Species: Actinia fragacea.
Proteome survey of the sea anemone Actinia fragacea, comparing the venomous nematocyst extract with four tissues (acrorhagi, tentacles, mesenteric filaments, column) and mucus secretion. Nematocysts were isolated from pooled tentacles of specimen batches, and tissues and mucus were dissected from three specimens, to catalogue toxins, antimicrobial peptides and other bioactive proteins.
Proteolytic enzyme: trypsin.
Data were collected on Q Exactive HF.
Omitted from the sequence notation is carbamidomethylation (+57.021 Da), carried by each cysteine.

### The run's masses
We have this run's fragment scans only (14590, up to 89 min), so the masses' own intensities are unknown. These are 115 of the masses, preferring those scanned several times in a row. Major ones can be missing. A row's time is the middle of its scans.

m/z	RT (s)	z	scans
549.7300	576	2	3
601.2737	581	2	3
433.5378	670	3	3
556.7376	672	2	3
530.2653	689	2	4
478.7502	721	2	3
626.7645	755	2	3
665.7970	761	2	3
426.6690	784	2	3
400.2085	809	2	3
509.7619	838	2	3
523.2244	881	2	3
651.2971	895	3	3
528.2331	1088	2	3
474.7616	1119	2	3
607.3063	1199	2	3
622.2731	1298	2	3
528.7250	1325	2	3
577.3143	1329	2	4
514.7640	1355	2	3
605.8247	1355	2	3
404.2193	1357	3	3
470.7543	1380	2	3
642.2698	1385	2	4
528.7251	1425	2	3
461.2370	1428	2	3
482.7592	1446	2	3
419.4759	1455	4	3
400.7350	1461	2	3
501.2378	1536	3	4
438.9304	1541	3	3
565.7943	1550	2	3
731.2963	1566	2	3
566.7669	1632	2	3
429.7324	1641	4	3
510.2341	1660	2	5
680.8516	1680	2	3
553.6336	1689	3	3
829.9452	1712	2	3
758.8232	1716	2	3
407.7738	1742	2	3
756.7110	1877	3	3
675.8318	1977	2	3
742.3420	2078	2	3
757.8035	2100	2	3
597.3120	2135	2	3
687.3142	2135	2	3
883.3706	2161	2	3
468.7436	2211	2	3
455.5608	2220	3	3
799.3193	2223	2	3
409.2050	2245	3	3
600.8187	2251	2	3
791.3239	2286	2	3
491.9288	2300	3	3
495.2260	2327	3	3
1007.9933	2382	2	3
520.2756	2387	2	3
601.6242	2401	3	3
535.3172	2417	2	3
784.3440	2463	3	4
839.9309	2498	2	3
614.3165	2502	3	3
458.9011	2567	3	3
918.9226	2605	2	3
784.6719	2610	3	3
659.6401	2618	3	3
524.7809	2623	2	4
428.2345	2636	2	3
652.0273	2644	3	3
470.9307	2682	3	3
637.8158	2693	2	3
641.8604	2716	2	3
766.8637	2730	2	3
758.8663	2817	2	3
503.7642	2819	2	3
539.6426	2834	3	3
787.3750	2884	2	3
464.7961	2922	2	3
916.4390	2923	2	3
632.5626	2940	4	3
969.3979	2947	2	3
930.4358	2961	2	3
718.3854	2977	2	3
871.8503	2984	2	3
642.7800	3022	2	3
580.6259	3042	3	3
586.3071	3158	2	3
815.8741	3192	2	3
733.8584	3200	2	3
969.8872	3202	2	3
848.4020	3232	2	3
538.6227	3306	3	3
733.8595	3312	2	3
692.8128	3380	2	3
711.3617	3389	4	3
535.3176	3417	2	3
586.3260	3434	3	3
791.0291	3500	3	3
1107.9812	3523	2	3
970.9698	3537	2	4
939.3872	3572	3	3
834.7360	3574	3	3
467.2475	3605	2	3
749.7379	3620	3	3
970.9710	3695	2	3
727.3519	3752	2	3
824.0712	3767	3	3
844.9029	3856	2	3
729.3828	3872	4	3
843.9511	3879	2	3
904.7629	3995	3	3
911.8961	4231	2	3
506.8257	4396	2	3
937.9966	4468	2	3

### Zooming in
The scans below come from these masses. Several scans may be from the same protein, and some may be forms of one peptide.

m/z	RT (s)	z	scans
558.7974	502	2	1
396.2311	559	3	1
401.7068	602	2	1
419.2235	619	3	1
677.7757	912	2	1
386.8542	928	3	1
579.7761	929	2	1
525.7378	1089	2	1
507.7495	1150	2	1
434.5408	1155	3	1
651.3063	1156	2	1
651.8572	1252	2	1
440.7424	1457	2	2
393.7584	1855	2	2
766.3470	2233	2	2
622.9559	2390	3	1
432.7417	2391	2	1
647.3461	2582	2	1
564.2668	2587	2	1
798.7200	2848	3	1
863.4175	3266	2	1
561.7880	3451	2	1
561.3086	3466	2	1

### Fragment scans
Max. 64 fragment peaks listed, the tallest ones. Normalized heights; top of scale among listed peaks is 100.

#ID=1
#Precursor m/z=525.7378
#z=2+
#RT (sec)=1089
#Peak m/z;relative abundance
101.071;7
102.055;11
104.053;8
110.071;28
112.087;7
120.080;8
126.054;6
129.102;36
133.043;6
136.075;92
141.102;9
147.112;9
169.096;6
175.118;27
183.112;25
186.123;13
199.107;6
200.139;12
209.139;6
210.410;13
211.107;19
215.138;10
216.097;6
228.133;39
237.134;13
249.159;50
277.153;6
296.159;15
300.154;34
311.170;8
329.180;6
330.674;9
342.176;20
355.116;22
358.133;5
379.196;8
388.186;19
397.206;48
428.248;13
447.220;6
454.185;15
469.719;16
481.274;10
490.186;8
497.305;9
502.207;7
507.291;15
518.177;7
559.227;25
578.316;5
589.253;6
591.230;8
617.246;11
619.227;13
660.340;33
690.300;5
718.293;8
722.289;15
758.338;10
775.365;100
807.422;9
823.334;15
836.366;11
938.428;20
Proposed sequence: LNTYGCHVS [99%]
Protein: lysozyme (LOC116290951, A0A6P8HMR8, Actinia tenebrosa)
Fragment assignments: imm H 110.071, imm C(cam) 133.043, imm Y 136.075, a2 200.139, b2-NH3 211.107, b2 228.133, b3-H2O 311.170, b3 329.180, y3 342.176, internal GCH 355.116, internal GCHV 454.185, y4 502.207, internal YGCH 518.177, y5 559.227, y6 722.289, y7 823.334

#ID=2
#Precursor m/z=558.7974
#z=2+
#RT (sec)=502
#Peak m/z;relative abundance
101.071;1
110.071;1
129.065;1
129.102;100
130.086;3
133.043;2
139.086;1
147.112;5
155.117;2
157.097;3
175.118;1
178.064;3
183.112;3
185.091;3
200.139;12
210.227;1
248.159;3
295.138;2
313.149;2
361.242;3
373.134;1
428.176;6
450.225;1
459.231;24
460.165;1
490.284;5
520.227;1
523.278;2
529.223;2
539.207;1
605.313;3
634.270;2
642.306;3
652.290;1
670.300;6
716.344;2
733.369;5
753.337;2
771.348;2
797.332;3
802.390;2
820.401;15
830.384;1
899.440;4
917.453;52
Proposed sequence: AKPSQDELTK [99%]
Protein: Adenylyl cyclase-associated protein 1-like isoform X1 (LOC116295482, A0A6P8HUW0, Actinia tenebrosa)
Fragment assignments: imm Q 101.071, y1-H2O 129.102, y1-NH3 130.086, y1 147.112, internal PS-CO 157.097, b2-NH3 183.112, internal PS 185.091, b2 200.139, y2 248.159, internal PSQ-H2O 295.138, internal PSQ 313.149, y3 361.242, internal QDE 373.134, internal PSQD 428.176, y8-H2O²⁺ 450.225, y8²⁺ 459.231, internal SQDE 460.165, y4 490.284, y9²⁺ 523.278, y5 605.313, internal PSQDEL 670.300, y6-NH3 716.344, y6 733.369, y7-H2O 802.390, y7 820.401, y8-H2O 899.440, y8 917.453

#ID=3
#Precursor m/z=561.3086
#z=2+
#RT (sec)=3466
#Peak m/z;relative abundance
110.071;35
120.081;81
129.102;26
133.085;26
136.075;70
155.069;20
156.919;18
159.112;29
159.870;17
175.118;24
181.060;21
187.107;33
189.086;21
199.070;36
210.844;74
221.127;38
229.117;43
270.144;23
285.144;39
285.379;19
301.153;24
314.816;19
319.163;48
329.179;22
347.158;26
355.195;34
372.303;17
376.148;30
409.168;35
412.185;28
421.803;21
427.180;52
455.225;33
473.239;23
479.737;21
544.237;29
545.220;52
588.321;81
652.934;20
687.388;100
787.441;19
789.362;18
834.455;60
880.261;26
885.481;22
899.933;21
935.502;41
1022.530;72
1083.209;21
Proposed sequence: VSTFVNWLR [99%]
Protein: Chymotrypsinogen A-like (LOC116302839, A0A6P8INZ1, Actinia tenebrosa)
Fragment assignments: imm F 120.081, a2 159.112, y1 175.118, b2 187.107, b3-H2O 270.144, y4 588.321, y5 687.388, y6 834.455, y7 935.502, y8 1022.530

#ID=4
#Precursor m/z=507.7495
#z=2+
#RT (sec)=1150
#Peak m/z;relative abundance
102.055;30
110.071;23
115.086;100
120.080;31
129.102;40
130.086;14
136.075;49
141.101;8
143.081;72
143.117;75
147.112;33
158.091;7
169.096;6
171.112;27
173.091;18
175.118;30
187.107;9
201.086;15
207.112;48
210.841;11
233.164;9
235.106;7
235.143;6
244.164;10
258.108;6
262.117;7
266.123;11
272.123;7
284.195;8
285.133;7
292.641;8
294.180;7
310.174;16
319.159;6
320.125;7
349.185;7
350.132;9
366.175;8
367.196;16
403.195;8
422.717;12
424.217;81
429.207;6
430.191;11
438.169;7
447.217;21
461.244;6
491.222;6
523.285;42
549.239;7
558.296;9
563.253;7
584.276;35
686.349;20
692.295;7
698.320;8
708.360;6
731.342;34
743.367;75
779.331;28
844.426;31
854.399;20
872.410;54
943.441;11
Proposed sequence: AAEGYVGGYK [99%]
Protein: Tubulin polymerization-promoting protein family member 2-like (LOC116298759, A0A6P8I5G1, Actinia tenebrosa)
Fragment assignments: imm E 102.055, a2 115.086, y1-H2O 129.102, y1-NH3 130.086, imm Y 136.075, b2 143.081, y1 147.112, internal AE-CO 173.091, internal AE 201.086, internal AEG 258.108, b3 272.123, y2 310.174, y3-H2O 349.185, internal EGY 350.132, y3 367.196, y4 424.217, y5 523.285, y6 686.349, y7 743.367, y8-H2O 854.399, y8 872.410, y9 943.441

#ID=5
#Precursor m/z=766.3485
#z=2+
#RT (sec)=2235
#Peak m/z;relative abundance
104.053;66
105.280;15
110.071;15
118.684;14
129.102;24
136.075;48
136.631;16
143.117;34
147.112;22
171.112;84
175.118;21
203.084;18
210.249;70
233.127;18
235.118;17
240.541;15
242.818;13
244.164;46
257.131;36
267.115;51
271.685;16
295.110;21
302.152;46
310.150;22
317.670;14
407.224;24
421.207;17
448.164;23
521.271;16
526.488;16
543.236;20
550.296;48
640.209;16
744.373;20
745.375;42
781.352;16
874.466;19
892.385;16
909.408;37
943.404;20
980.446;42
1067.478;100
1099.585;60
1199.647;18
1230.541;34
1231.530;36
Proposed sequence: VAMYSAQMENYPK [99%]
Protein: Alpha-soluble NSF attachment protein-like (LOC116298444, A0A6P8IBE6, Actinia tenebrosa)
Fragment assignments: imm M 104.053, y1-H2O 129.102, imm Y 136.075, a2 143.117, y1 147.112, b2 171.112, internal AM 203.084, y2 244.164, internal MY-CO 267.115, internal MY 295.110, b3 302.152, y3 407.224, y4 521.271, y6 781.352, y7-NH3 892.385, y7 909.408, y8 980.446, y9 1067.478, y10 1230.541

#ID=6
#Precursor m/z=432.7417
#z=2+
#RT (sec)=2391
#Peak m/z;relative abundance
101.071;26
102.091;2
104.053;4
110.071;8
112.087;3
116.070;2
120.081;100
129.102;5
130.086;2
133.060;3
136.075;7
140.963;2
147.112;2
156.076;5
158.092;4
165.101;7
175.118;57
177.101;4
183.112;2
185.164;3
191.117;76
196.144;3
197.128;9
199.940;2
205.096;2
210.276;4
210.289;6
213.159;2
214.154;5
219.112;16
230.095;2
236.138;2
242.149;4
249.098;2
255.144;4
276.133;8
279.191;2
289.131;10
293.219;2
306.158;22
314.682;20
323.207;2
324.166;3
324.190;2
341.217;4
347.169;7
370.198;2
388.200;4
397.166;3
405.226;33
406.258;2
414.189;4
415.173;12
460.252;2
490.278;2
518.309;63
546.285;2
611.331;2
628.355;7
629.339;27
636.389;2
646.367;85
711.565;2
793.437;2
Proposed sequence: AFQLVMR [99%]
Protein: Actin-related protein 2/3 complex subunit 5 (LOC116303499, A0A6P8IPW5, Actinia tenebrosa)
Fragment assignments: imm Q 101.071, imm M 104.053, imm R-NH3 112.087, imm F 120.081, y1-NH3 158.092, y1 175.118, internal LV-CO 185.164, a2 191.117, internal LV 213.159, internal QL-CO 214.154, b2 219.112, internal QL 242.149, internal FQ 276.133, y2-NH3 289.131, y2 306.158, internal QLV 341.217, b3 347.169, y3-NH3 388.200, y3 405.226, b4 460.252, y4 518.309, y5-NH3 629.339, y5 646.367, y6 793.437

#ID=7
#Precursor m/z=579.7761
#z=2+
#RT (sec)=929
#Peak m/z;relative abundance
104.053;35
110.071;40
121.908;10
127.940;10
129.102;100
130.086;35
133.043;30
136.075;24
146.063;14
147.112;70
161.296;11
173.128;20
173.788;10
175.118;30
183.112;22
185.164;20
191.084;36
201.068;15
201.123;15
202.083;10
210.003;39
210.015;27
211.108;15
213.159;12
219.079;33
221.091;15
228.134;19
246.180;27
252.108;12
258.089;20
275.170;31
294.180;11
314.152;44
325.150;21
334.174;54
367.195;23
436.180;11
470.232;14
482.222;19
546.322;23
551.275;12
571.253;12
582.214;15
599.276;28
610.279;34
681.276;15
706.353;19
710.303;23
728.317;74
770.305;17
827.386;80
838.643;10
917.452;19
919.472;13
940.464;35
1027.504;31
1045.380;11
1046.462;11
Proposed sequence: MSLVEEGHEK [99%]
Protein: Alpha-1,4 glucan phosphorylase (LOC116296092, A0A6P8HU41, Actinia tenebrosa)
Fragment assignments: imm M 104.053, imm H 110.071, y1-H2O 129.102, y1-NH3 130.086, y1 147.112, internal SL-CO 173.128, internal SL-H2O 183.112, internal LV-CO 185.164, a2 191.084, b2-H2O 201.068, internal SL 201.123, internal LV 213.159, b2 219.079, b3-H2O 314.152, y4 470.232, y5 599.276, y6-H2O 710.303, y6 728.317, y7 827.386, y8 940.464, y9 1027.504

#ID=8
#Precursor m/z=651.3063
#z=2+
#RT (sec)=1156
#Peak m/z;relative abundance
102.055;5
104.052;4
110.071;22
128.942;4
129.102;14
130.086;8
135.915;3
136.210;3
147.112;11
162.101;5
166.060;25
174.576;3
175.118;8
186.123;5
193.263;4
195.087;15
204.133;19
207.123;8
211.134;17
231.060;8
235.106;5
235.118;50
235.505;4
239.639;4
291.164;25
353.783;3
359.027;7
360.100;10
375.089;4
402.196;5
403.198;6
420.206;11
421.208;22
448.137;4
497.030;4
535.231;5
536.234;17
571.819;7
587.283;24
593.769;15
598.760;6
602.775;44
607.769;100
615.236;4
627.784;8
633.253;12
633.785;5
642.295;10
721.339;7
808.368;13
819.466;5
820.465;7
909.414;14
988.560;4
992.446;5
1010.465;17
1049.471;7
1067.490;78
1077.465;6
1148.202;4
Proposed sequence: PHGTTSSICWR [99%]
Protein: lysozyme (LOC116290951, A0A6P8HMR8, Actinia tenebrosa)
Fragment assignments: imm H 110.071, y1 175.118, a2 207.123, b2 235.118, y10-H2O²⁺ 593.769, y10²⁺ 602.775, p-H2O²⁺ 642.295, y5 721.339, y6 808.368, y7 909.414, y8-H2O 992.446, y8 1010.465, y9-H2O 1049.471, y9 1067.490

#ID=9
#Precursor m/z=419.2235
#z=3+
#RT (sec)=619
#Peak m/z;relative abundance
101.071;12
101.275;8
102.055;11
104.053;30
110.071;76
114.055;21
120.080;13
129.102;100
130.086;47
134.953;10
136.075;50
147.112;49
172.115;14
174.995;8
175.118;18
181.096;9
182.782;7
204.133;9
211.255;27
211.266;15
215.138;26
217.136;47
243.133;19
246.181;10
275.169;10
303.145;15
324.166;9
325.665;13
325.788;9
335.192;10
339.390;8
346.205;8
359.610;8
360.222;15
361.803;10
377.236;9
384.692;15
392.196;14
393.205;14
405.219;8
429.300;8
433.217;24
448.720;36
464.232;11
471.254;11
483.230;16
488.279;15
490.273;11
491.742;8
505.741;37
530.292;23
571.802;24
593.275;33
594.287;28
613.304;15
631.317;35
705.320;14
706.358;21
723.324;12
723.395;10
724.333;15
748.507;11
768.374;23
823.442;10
Proposed sequence: (+42.01)-AYRPTHQNVK [99%]
Protein: Myophilin-like isoform X2 (LOC116298992, A0A6P8I4G1, Actinia tenebrosa)
Fragment assignments: imm Q 101.071, imm H 110.071, b1 114.055, y1-H2O 129.102, y1-NH3 130.086, imm Y 136.075, y1 147.112, y2 246.181, y3 360.222, b6²⁺ 384.692, a3 405.219, b3 433.217, b7²⁺ 448.720, y4-NH3 471.254, y4 488.279, y8²⁺ 490.273, b8²⁺ 505.741, y9²⁺ 571.802, b5-H2O 613.304, b5 631.317, b6 768.374, y7 823.442

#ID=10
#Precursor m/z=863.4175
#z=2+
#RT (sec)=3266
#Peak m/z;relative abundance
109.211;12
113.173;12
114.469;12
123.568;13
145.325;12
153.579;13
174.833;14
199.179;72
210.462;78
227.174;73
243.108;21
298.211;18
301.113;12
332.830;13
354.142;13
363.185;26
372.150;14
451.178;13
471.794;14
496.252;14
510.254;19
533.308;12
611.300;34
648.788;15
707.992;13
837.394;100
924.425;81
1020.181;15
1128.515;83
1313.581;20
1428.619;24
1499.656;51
Proposed sequence: LLADGQGFSPETFTDK [99%]
Protein: Calnexin-like (LOC116292589, A0A6P8HHA9, Actinia tenebrosa)
Fragment assignments: a2 199.179, b2 227.174, internal GQG 243.108, b3 298.211, internal DGQ 301.113, y3 363.185, internal ADGQ 372.150, y4 510.254, y5 611.300, y12-NH3²⁺ 648.788, y7 837.394, y8 924.425, y10 1128.515, y13 1428.619, y14 1499.656

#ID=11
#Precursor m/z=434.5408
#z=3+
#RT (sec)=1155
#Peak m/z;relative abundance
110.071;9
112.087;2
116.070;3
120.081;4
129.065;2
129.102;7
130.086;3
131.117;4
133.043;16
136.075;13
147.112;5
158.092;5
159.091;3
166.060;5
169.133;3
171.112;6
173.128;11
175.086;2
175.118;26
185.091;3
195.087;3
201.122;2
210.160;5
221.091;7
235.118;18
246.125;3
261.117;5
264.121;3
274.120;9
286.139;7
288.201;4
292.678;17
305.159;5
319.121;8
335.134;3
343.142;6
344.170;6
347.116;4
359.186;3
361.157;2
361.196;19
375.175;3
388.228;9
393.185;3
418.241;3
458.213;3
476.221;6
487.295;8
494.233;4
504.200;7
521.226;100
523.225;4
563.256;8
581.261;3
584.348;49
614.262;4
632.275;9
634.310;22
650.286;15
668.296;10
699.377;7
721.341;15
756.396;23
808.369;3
Same neutral mass as scan 8, in a different charge state and at about the same time. Shared peaks include scan 8's b2, y1, y5 and y6.
Proposed sequence: PHGTTSSICWR [99%]
Protein: lysozyme (LOC116290951, A0A6P8HMR8, Actinia tenebrosa)
Fragment assignments: imm H 110.071, imm R-NH3 112.087, imm C(cam) 133.043, y1-NH3 158.092, imm W 159.091, internal SI-CO 173.128, y1 175.118, internal HG 195.087, internal SI 201.122, b2 235.118, internal IC-CO 246.125, y3²⁺ 261.117, internal IC 274.120, internal CW-CO 319.121, y2-NH3 344.170, internal CW 347.116, y2 361.196, b4-H2O 375.175, b4 393.185, b5-H2O 476.221, b5 494.233, y3-NH3 504.200, y3 521.226, b6-H2O 563.256, b6 581.261, y4 634.310, b7-H2O 650.286, b7 668.296, y5 721.341, y6 808.369

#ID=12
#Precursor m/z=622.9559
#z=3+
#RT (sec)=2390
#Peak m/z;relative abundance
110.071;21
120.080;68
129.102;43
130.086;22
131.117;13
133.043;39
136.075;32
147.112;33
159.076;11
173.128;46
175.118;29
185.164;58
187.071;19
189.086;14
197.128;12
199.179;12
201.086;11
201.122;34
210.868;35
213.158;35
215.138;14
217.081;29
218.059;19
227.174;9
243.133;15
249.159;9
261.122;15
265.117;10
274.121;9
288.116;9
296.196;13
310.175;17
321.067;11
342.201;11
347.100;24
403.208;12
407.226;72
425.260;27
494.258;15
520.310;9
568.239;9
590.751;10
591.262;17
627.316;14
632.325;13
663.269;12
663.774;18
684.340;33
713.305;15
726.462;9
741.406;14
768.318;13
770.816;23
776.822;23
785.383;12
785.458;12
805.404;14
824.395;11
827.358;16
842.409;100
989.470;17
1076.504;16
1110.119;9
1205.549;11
Proposed sequence: none found

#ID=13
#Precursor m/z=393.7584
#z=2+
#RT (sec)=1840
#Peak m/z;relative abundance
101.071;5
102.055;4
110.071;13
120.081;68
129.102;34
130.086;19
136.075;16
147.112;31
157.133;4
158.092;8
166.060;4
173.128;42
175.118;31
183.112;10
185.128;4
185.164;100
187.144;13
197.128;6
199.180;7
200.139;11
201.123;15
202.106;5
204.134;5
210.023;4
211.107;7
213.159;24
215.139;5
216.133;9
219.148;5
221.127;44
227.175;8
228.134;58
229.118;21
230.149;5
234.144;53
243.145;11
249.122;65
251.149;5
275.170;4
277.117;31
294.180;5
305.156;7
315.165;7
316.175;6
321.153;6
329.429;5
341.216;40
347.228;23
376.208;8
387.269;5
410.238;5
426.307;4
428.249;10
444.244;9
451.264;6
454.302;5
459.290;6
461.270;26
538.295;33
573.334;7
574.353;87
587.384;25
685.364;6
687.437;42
Proposed sequence: VLLNISK [95%]
Protein: Methionine--tRNA ligase, cytoplasmic (LOC116307821, A0A6P8J327, Actinia tenebrosa)
Fragment assignments: y1-H2O 129.102, y1-NH3 130.086, y1 147.112, a2 185.164, b2 213.159, y2-H2O 216.133, y2 234.144, internal NIS 315.165, internal LLN 341.216, y3 347.228, internal LNIS 428.249, y4-NH3 444.244, internal LLNI 454.302, y4 461.270, y5 574.353, y6 687.437

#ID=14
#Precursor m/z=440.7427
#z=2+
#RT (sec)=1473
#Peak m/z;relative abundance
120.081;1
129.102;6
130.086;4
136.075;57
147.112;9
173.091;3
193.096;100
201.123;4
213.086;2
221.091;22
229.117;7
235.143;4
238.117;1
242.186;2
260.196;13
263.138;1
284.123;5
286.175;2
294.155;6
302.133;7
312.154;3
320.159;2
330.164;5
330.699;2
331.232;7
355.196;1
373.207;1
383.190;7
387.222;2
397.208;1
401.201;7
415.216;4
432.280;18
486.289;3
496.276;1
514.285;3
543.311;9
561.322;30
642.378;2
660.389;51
Proposed sequence: GYVETALK [99%]
Protein: Tetraspanin (LOC116302478, A0A6P8IM04, Actinia tenebrosa)
Fragment assignments: y1-H2O 129.102, y1-NH3 130.086, imm Y 136.075, y1 147.112, internal TA 173.091, a2 193.096, internal VE-CO 201.123, b2 221.091, internal VE 229.117, internal YV-CO 235.143, y2-H2O 242.186, y2 260.196, internal YV 263.138, internal ETA-H2O 284.123, internal TAL 286.175, internal ETA 302.133, internal VET-H2O 312.154, b3 320.159, internal VET 330.164, y6²⁺ 330.699, y3 331.232, internal VETA 401.201, internal ETAL 415.216, y4 432.280, y5-H2O 543.311, y5 561.322, y6-H2O 642.378, y6 660.389

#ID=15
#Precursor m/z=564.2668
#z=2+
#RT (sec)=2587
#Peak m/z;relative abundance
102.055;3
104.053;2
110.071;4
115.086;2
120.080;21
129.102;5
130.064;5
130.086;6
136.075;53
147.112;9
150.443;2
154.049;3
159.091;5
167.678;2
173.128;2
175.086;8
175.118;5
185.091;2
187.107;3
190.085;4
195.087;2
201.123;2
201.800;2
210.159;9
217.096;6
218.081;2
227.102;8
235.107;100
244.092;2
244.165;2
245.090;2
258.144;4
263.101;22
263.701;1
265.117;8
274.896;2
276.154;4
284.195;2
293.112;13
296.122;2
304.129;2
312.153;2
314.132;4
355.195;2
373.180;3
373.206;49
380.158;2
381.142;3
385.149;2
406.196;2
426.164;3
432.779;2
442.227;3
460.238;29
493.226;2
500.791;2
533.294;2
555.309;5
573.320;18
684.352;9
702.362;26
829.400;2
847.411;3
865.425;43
Proposed sequence: DFYELSPEK [99%]
Protein: Alpha-1,4 glucan phosphorylase (LOC116296092, A0A6P8HU41, Actinia tenebrosa)
Fragment assignments: imm E 102.055, imm F 120.080, y1-H2O 129.102, y1-NH3 130.086, imm Y 136.075, y1 147.112, internal LS-CO 173.128, internal SP 185.091, internal LS 201.123, internal PE 227.102, a2 235.107, b2-H2O 245.090, y2-H2O 258.144, b2 263.101, internal YE-CO 265.117, y2 276.154, internal YE 293.112, internal SPE-H2O 296.122, internal SPE 314.132, y3-H2O 355.195, y3 373.206, internal YEL 406.196, b3 426.164, y4-H2O 442.227, y4 460.238, internal YELS 493.226, y5-H2O 555.309, y5 573.320, y6-H2O 684.352, y6 702.362, y7-H2O 847.411, y7 865.425

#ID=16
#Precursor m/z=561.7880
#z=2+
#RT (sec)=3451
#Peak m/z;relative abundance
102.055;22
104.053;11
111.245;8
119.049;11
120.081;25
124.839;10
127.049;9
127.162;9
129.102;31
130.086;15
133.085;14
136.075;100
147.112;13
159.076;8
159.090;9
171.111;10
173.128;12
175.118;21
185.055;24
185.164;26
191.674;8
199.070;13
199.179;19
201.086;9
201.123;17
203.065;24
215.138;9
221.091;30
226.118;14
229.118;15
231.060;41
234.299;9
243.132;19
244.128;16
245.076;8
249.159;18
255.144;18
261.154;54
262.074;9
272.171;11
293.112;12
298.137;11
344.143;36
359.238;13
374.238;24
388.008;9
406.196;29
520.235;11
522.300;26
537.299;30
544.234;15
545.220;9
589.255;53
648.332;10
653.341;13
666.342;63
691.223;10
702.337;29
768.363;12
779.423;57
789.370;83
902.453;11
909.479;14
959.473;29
Proposed sequence: DDLLEYINK [99%]
Protein: Mitochondrial-processing peptidase subunit beta (LOC116305449, A0A6P8IZ41, Actinia tenebrosa)
Fragment assignments: imm E 102.055, y1-H2O 129.102, y1-NH3 130.086, imm Y 136.075, y1 147.112, a2 203.065, b2 231.060, y2-NH3 244.128, y2 261.154, b3 344.143, y3 374.238, internal LEY 406.196, internal EYIN 520.235, y4 537.299, y5-H2O 648.332, y5 666.342, y6 779.423

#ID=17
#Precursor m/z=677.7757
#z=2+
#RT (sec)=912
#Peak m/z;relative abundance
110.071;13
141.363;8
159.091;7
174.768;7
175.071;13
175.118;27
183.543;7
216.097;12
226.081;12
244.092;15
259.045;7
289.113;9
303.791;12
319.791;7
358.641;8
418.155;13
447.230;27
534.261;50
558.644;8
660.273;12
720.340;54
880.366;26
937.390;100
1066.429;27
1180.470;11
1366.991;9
Proposed sequence: SSNEGCWSSNAR [99%]
Protein: Methionine--tRNA ligase, cytoplasmic (LOC116307821, A0A6P8J327, Actinia tenebrosa)
Fragment assignments: imm W 159.091, b2 175.071, y1 175.118, internal NE-CO 216.097, internal NE-H2O 226.081, internal NE 244.092, b3 289.113, b4 418.155, y4 447.230, y5 534.261, y6 720.340, y7 880.366, y8 937.390, y9 1066.429, y10 1180.470

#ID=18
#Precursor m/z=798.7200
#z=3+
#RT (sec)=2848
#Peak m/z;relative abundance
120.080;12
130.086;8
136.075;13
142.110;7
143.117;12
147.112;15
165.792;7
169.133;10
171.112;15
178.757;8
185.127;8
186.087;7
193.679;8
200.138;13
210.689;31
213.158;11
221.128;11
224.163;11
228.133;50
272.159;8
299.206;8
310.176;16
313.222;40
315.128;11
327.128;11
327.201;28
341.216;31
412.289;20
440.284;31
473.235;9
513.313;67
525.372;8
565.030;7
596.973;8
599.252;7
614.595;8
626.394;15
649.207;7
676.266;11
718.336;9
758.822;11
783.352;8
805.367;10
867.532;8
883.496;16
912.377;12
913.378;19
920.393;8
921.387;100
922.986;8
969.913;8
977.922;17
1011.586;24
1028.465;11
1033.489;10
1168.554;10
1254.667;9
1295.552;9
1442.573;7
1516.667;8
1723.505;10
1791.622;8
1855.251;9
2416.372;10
Proposed sequence: LGGIVIPNDGQCHLDSSGTYYK [99%]
Protein: Integrin beta (LOC116295643, A0A6P8I3A9, Actinia tenebrosa)
Fragment assignments: y1-NH3 130.086, imm Y 136.075, a2 143.117, y1 147.112, b2 171.112, a3 200.138, b3 228.133, y2 310.176, a4 313.222, internal PND 327.128, internal GGIV 327.201, b4 341.216, a5 412.289, b5 440.284, y3 473.235, y6 718.336, y7 805.367, y16-H2O²⁺ 912.377, y8 920.393, y16²⁺ 921.387, y17²⁺ 977.922

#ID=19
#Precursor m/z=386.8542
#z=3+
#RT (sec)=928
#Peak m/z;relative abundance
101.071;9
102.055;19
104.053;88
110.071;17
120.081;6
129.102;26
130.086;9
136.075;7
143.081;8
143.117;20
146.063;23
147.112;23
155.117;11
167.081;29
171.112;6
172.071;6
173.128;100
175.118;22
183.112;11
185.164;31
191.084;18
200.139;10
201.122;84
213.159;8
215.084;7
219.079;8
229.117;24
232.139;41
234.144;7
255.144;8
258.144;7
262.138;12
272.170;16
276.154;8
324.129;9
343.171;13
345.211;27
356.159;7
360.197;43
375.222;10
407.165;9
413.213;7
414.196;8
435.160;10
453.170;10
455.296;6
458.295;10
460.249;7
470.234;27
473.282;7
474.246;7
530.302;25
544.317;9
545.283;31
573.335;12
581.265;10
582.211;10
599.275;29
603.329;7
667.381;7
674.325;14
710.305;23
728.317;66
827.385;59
The same neutral mass as scan 7, at another charge and at about the same time. The peaks in common include that scan's b2, y1, y4, y5, y6 and y7.
Proposed sequence: MSLVEEGHEK [99%]
Protein: Alpha-1,4 glucan phosphorylase (LOC116296092, A0A6P8HU41, Actinia tenebrosa)
Fragment assignments: imm E 102.055, imm M 104.053, imm H 110.071, y1-H2O 129.102, y1-NH3 130.086, y1 147.112, a2 191.084, b2 219.079, y2-H2O 258.144, y2 276.154, internal EGH 324.129, y9³⁺ 343.171, y3 413.213, y7²⁺ 414.196, internal EEGH 453.170, y4 470.234, y5-H2O 581.265, y5 599.275, y6-H2O 710.305, y6 728.317, y7 827.385

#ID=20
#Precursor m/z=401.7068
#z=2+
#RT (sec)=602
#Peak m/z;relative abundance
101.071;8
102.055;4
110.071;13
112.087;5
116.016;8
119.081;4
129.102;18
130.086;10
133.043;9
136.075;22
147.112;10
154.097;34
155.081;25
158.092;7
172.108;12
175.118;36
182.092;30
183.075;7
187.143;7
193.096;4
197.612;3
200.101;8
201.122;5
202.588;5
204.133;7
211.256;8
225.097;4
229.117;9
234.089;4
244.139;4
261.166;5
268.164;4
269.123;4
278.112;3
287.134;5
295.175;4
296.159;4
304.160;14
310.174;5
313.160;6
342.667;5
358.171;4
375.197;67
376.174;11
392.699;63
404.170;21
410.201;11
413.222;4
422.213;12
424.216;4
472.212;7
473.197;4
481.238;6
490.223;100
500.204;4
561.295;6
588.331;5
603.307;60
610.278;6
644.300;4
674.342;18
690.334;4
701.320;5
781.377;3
Proposed sequence: QALDAER [99%]
Protein: Adenylyl cyclase-associated protein 1-like isoform X1 (LOC116295482, A0A6P8HUW0, Actinia tenebrosa)
Fragment assignments: a1 101.071, imm E 102.055, imm R-NH3 112.087, y1-NH3 158.092, a2 172.108, y1 175.118, b2-H2O 182.092, b2-NH3 183.075, b2 200.101, internal LD-CO 201.122, internal LD 229.117, y2-NH3 287.134, b3-H2O 295.175, b3-NH3 296.159, y2 304.160, y3-NH3 358.171, y3 375.197, p-H2O²⁺ 392.699, b4-H2O 410.201, y4-H2O 472.212, y4-NH3 473.197, b5-H2O 481.238, y4 490.223, y5 603.307, b6-H2O 610.278, y6 674.342

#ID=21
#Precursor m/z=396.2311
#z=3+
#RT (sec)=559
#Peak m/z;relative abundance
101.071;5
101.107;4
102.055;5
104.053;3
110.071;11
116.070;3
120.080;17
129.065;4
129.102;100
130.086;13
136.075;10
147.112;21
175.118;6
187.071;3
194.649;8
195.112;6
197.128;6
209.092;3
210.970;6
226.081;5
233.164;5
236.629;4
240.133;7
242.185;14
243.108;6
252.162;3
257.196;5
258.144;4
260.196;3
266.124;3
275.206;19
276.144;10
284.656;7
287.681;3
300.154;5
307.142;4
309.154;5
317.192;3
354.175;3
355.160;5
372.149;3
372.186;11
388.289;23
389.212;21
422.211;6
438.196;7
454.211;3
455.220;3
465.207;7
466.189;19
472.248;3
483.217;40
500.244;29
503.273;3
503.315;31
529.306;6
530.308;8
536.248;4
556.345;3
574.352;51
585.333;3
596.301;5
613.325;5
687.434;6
Proposed sequence: KENQLADLKK [99%]
Protein: Tumor protein D54-like isoform X1 (LOC116290092, A0A6P8H936, Actinia tenebrosa)
Fragment assignments: imm Q 101.071, a1 101.107, imm E 102.055, y1-H2O 129.102, y1-NH3 130.086, y1 147.112, internal AD 187.071, y3²⁺ 194.649, b2-H2O 240.133, internal LK 242.185, internal NQ 243.108, y4²⁺ 252.162, y2-H2O 257.196, b2 258.144, y2 275.206, y5²⁺ 287.681, internal LAD 300.154, b3-H2O 354.175, b3-NH3 355.160, internal ENQ 372.149, b3 372.186, y3 388.289, a4 472.248, b4-NH3 483.217, b4 500.244, y4 503.315, y5-H2O 556.345, y5 574.352, a5 585.333, b5-NH3 596.301, b5 613.325, y6 687.434

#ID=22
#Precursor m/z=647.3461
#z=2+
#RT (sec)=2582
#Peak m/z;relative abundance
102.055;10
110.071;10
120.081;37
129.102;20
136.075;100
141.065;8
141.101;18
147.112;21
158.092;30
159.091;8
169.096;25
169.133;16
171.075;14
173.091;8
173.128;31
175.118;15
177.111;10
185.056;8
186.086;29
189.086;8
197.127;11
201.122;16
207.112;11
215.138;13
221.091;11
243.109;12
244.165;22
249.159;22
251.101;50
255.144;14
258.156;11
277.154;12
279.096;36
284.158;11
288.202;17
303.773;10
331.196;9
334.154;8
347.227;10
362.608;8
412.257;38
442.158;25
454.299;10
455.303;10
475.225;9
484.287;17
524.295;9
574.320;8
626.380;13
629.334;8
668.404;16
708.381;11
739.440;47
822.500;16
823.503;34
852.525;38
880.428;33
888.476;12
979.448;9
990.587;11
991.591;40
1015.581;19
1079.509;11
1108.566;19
Proposed sequence: DYYLALAHTVK [99%]
Protein: Alpha-1,4 glucan phosphorylase (LOC116296092, A0A6P8HU41, Actinia tenebrosa)
Fragment assignments: imm H 110.071, y1-H2O 129.102, imm Y 136.075, y1 147.112, a2 251.101, b2 279.096, y3 347.227, b3 442.158, y4 484.287, y6 668.404, y7 739.440, y8 852.525, y9 1015.581

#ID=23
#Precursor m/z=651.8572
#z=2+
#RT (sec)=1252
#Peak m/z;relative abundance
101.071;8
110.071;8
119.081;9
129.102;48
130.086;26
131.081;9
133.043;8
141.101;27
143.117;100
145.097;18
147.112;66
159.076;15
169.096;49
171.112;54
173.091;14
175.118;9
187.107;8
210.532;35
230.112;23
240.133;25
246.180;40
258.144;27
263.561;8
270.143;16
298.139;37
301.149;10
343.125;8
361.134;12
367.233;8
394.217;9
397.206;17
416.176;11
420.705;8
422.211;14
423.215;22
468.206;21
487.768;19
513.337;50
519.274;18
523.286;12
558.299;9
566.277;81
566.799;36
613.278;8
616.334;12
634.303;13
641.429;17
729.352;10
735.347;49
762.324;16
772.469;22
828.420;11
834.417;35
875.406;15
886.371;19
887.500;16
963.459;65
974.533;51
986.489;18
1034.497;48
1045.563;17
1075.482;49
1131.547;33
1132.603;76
Proposed sequence: AVSASDMKPVAVK [99%]
Protein: Alpha-1,4 glucan phosphorylase (LOC116296092, A0A6P8HU41, Actinia tenebrosa)
Fragment assignments: y1-H2O 129.102, y1-NH3 130.086, internal SA-CO 131.081, a2 143.117, y1 147.112, internal SA 159.076, internal VS-H2O 169.096, b2 171.112, internal VS 187.107, b3-H2O 240.133, y2 246.180, b3 258.144, internal SASD 361.134, internal PVAV 367.233, y9²⁺ 487.768, y5 513.337, y10²⁺ 523.286, y11²⁺ 566.799, y12²⁺ 616.334, y6 641.429, y7 772.469, y8 887.500, y9 974.533, b10 986.489, y10 1045.563, y11 1132.603

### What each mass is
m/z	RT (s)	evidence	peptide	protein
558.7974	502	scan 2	AKPSQDELTK	Adenylyl cyclase-associated protein 1-like isoform X1 (A0A6P8HUW0)
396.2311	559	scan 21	KENQLADLKK	Tumor protein D54-like isoform X1 (A0A6P8H936)
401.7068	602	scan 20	QALDAER	Adenylyl cyclase-associated protein 1-like isoform X1 (A0A6P8HUW0)
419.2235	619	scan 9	(+42.01)-AYRPTHQNVK	Myophilin-like isoform X2 (A0A6P8I4G1)
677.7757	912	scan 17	SSNEGCWSSNAR	Methionine--tRNA ligase, cytoplasmic (A0A6P8J327)
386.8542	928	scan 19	MSLVEEGHEK	Alpha-1,4 glucan phosphorylase (A0A6P8HU41)
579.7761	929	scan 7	MSLVEEGHEK	Alpha-1,4 glucan phosphorylase (A0A6P8HU41)
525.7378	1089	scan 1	LNTYGCHVS	lysozyme (A0A6P8HMR8)
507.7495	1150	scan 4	AAEGYVGGYK	Tubulin polymerization-promoting protein family member 2-like (A0A6P8I5G1)
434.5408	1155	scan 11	PHGTTSSICWR	lysozyme (A0A6P8HMR8)
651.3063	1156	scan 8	PHGTTSSICWR	lysozyme (A0A6P8HMR8)
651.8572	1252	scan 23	AVSASDMKPVAVK	Alpha-1,4 glucan phosphorylase (A0A6P8HU41)
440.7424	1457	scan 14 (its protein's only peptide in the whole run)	GYVETALK	Tetraspanin (A0A6P8IM04) (rests on one peptide)
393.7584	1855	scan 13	VLLNISK	Methionine--tRNA ligase, cytoplasmic (A0A6P8J327)
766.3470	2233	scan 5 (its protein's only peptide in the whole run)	VAMYSAQMENYPK	Alpha-soluble NSF attachment protein-like (A0A6P8IBE6) (rests on one peptide)
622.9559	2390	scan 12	unknown	-
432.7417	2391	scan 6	AFQLVMR	Actin-related protein 2/3 complex subunit 5 (A0A6P8IPW5)
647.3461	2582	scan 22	DYYLALAHTVK	Alpha-1,4 glucan phosphorylase (A0A6P8HU41)
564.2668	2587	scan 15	DFYELSPEK	Alpha-1,4 glucan phosphorylase (A0A6P8HU41)
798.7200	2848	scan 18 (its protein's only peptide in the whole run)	LGGIVIPNDGQCHLDSSGTYYK	Integrin beta (A0A6P8I3A9) (rests on one peptide)
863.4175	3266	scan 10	LLADGQGFSPETFTDK	Calnexin-like (A0A6P8HHA9)
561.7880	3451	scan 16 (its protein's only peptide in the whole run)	DDLLEYINK	Mitochondrial-processing peptidase subunit beta (A0A6P8IZ41) (rests on one peptide)
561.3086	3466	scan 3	VSTFVNWLR	Chymotrypsinogen A-like (A0A6P8INZ1)

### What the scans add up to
- Scans 1, 8 and 11: 2 peptides of lysozyme (LOC116290951, A0A6P8HMR8, Actinia tenebrosa). These scans cover residues 95-114 of its 162 residues.
- Scans 2 and 20: 2 peptides of Adenylyl cyclase-associated protein 1-like isoform X1 (LOC116295482, A0A6P8HUW0, Actinia tenebrosa). These scans cover residues 40-46 and 56-65 of its 171 residues.
- Scans 7, 15, 19, 22 and 23: 4 peptides of Alpha-1,4 glucan phosphorylase (LOC116296092, A0A6P8HU41, Actinia tenebrosa). These scans cover residues 52-62, 432-441, 474-482 and 833-845 of its 845 residues.
- Scans 13 and 17: 2 peptides of Methionine--tRNA ligase, cytoplasmic (LOC116307821, A0A6P8J327, Actinia tenebrosa). These scans cover residues 515-526 and 754-760 of its 890 residues.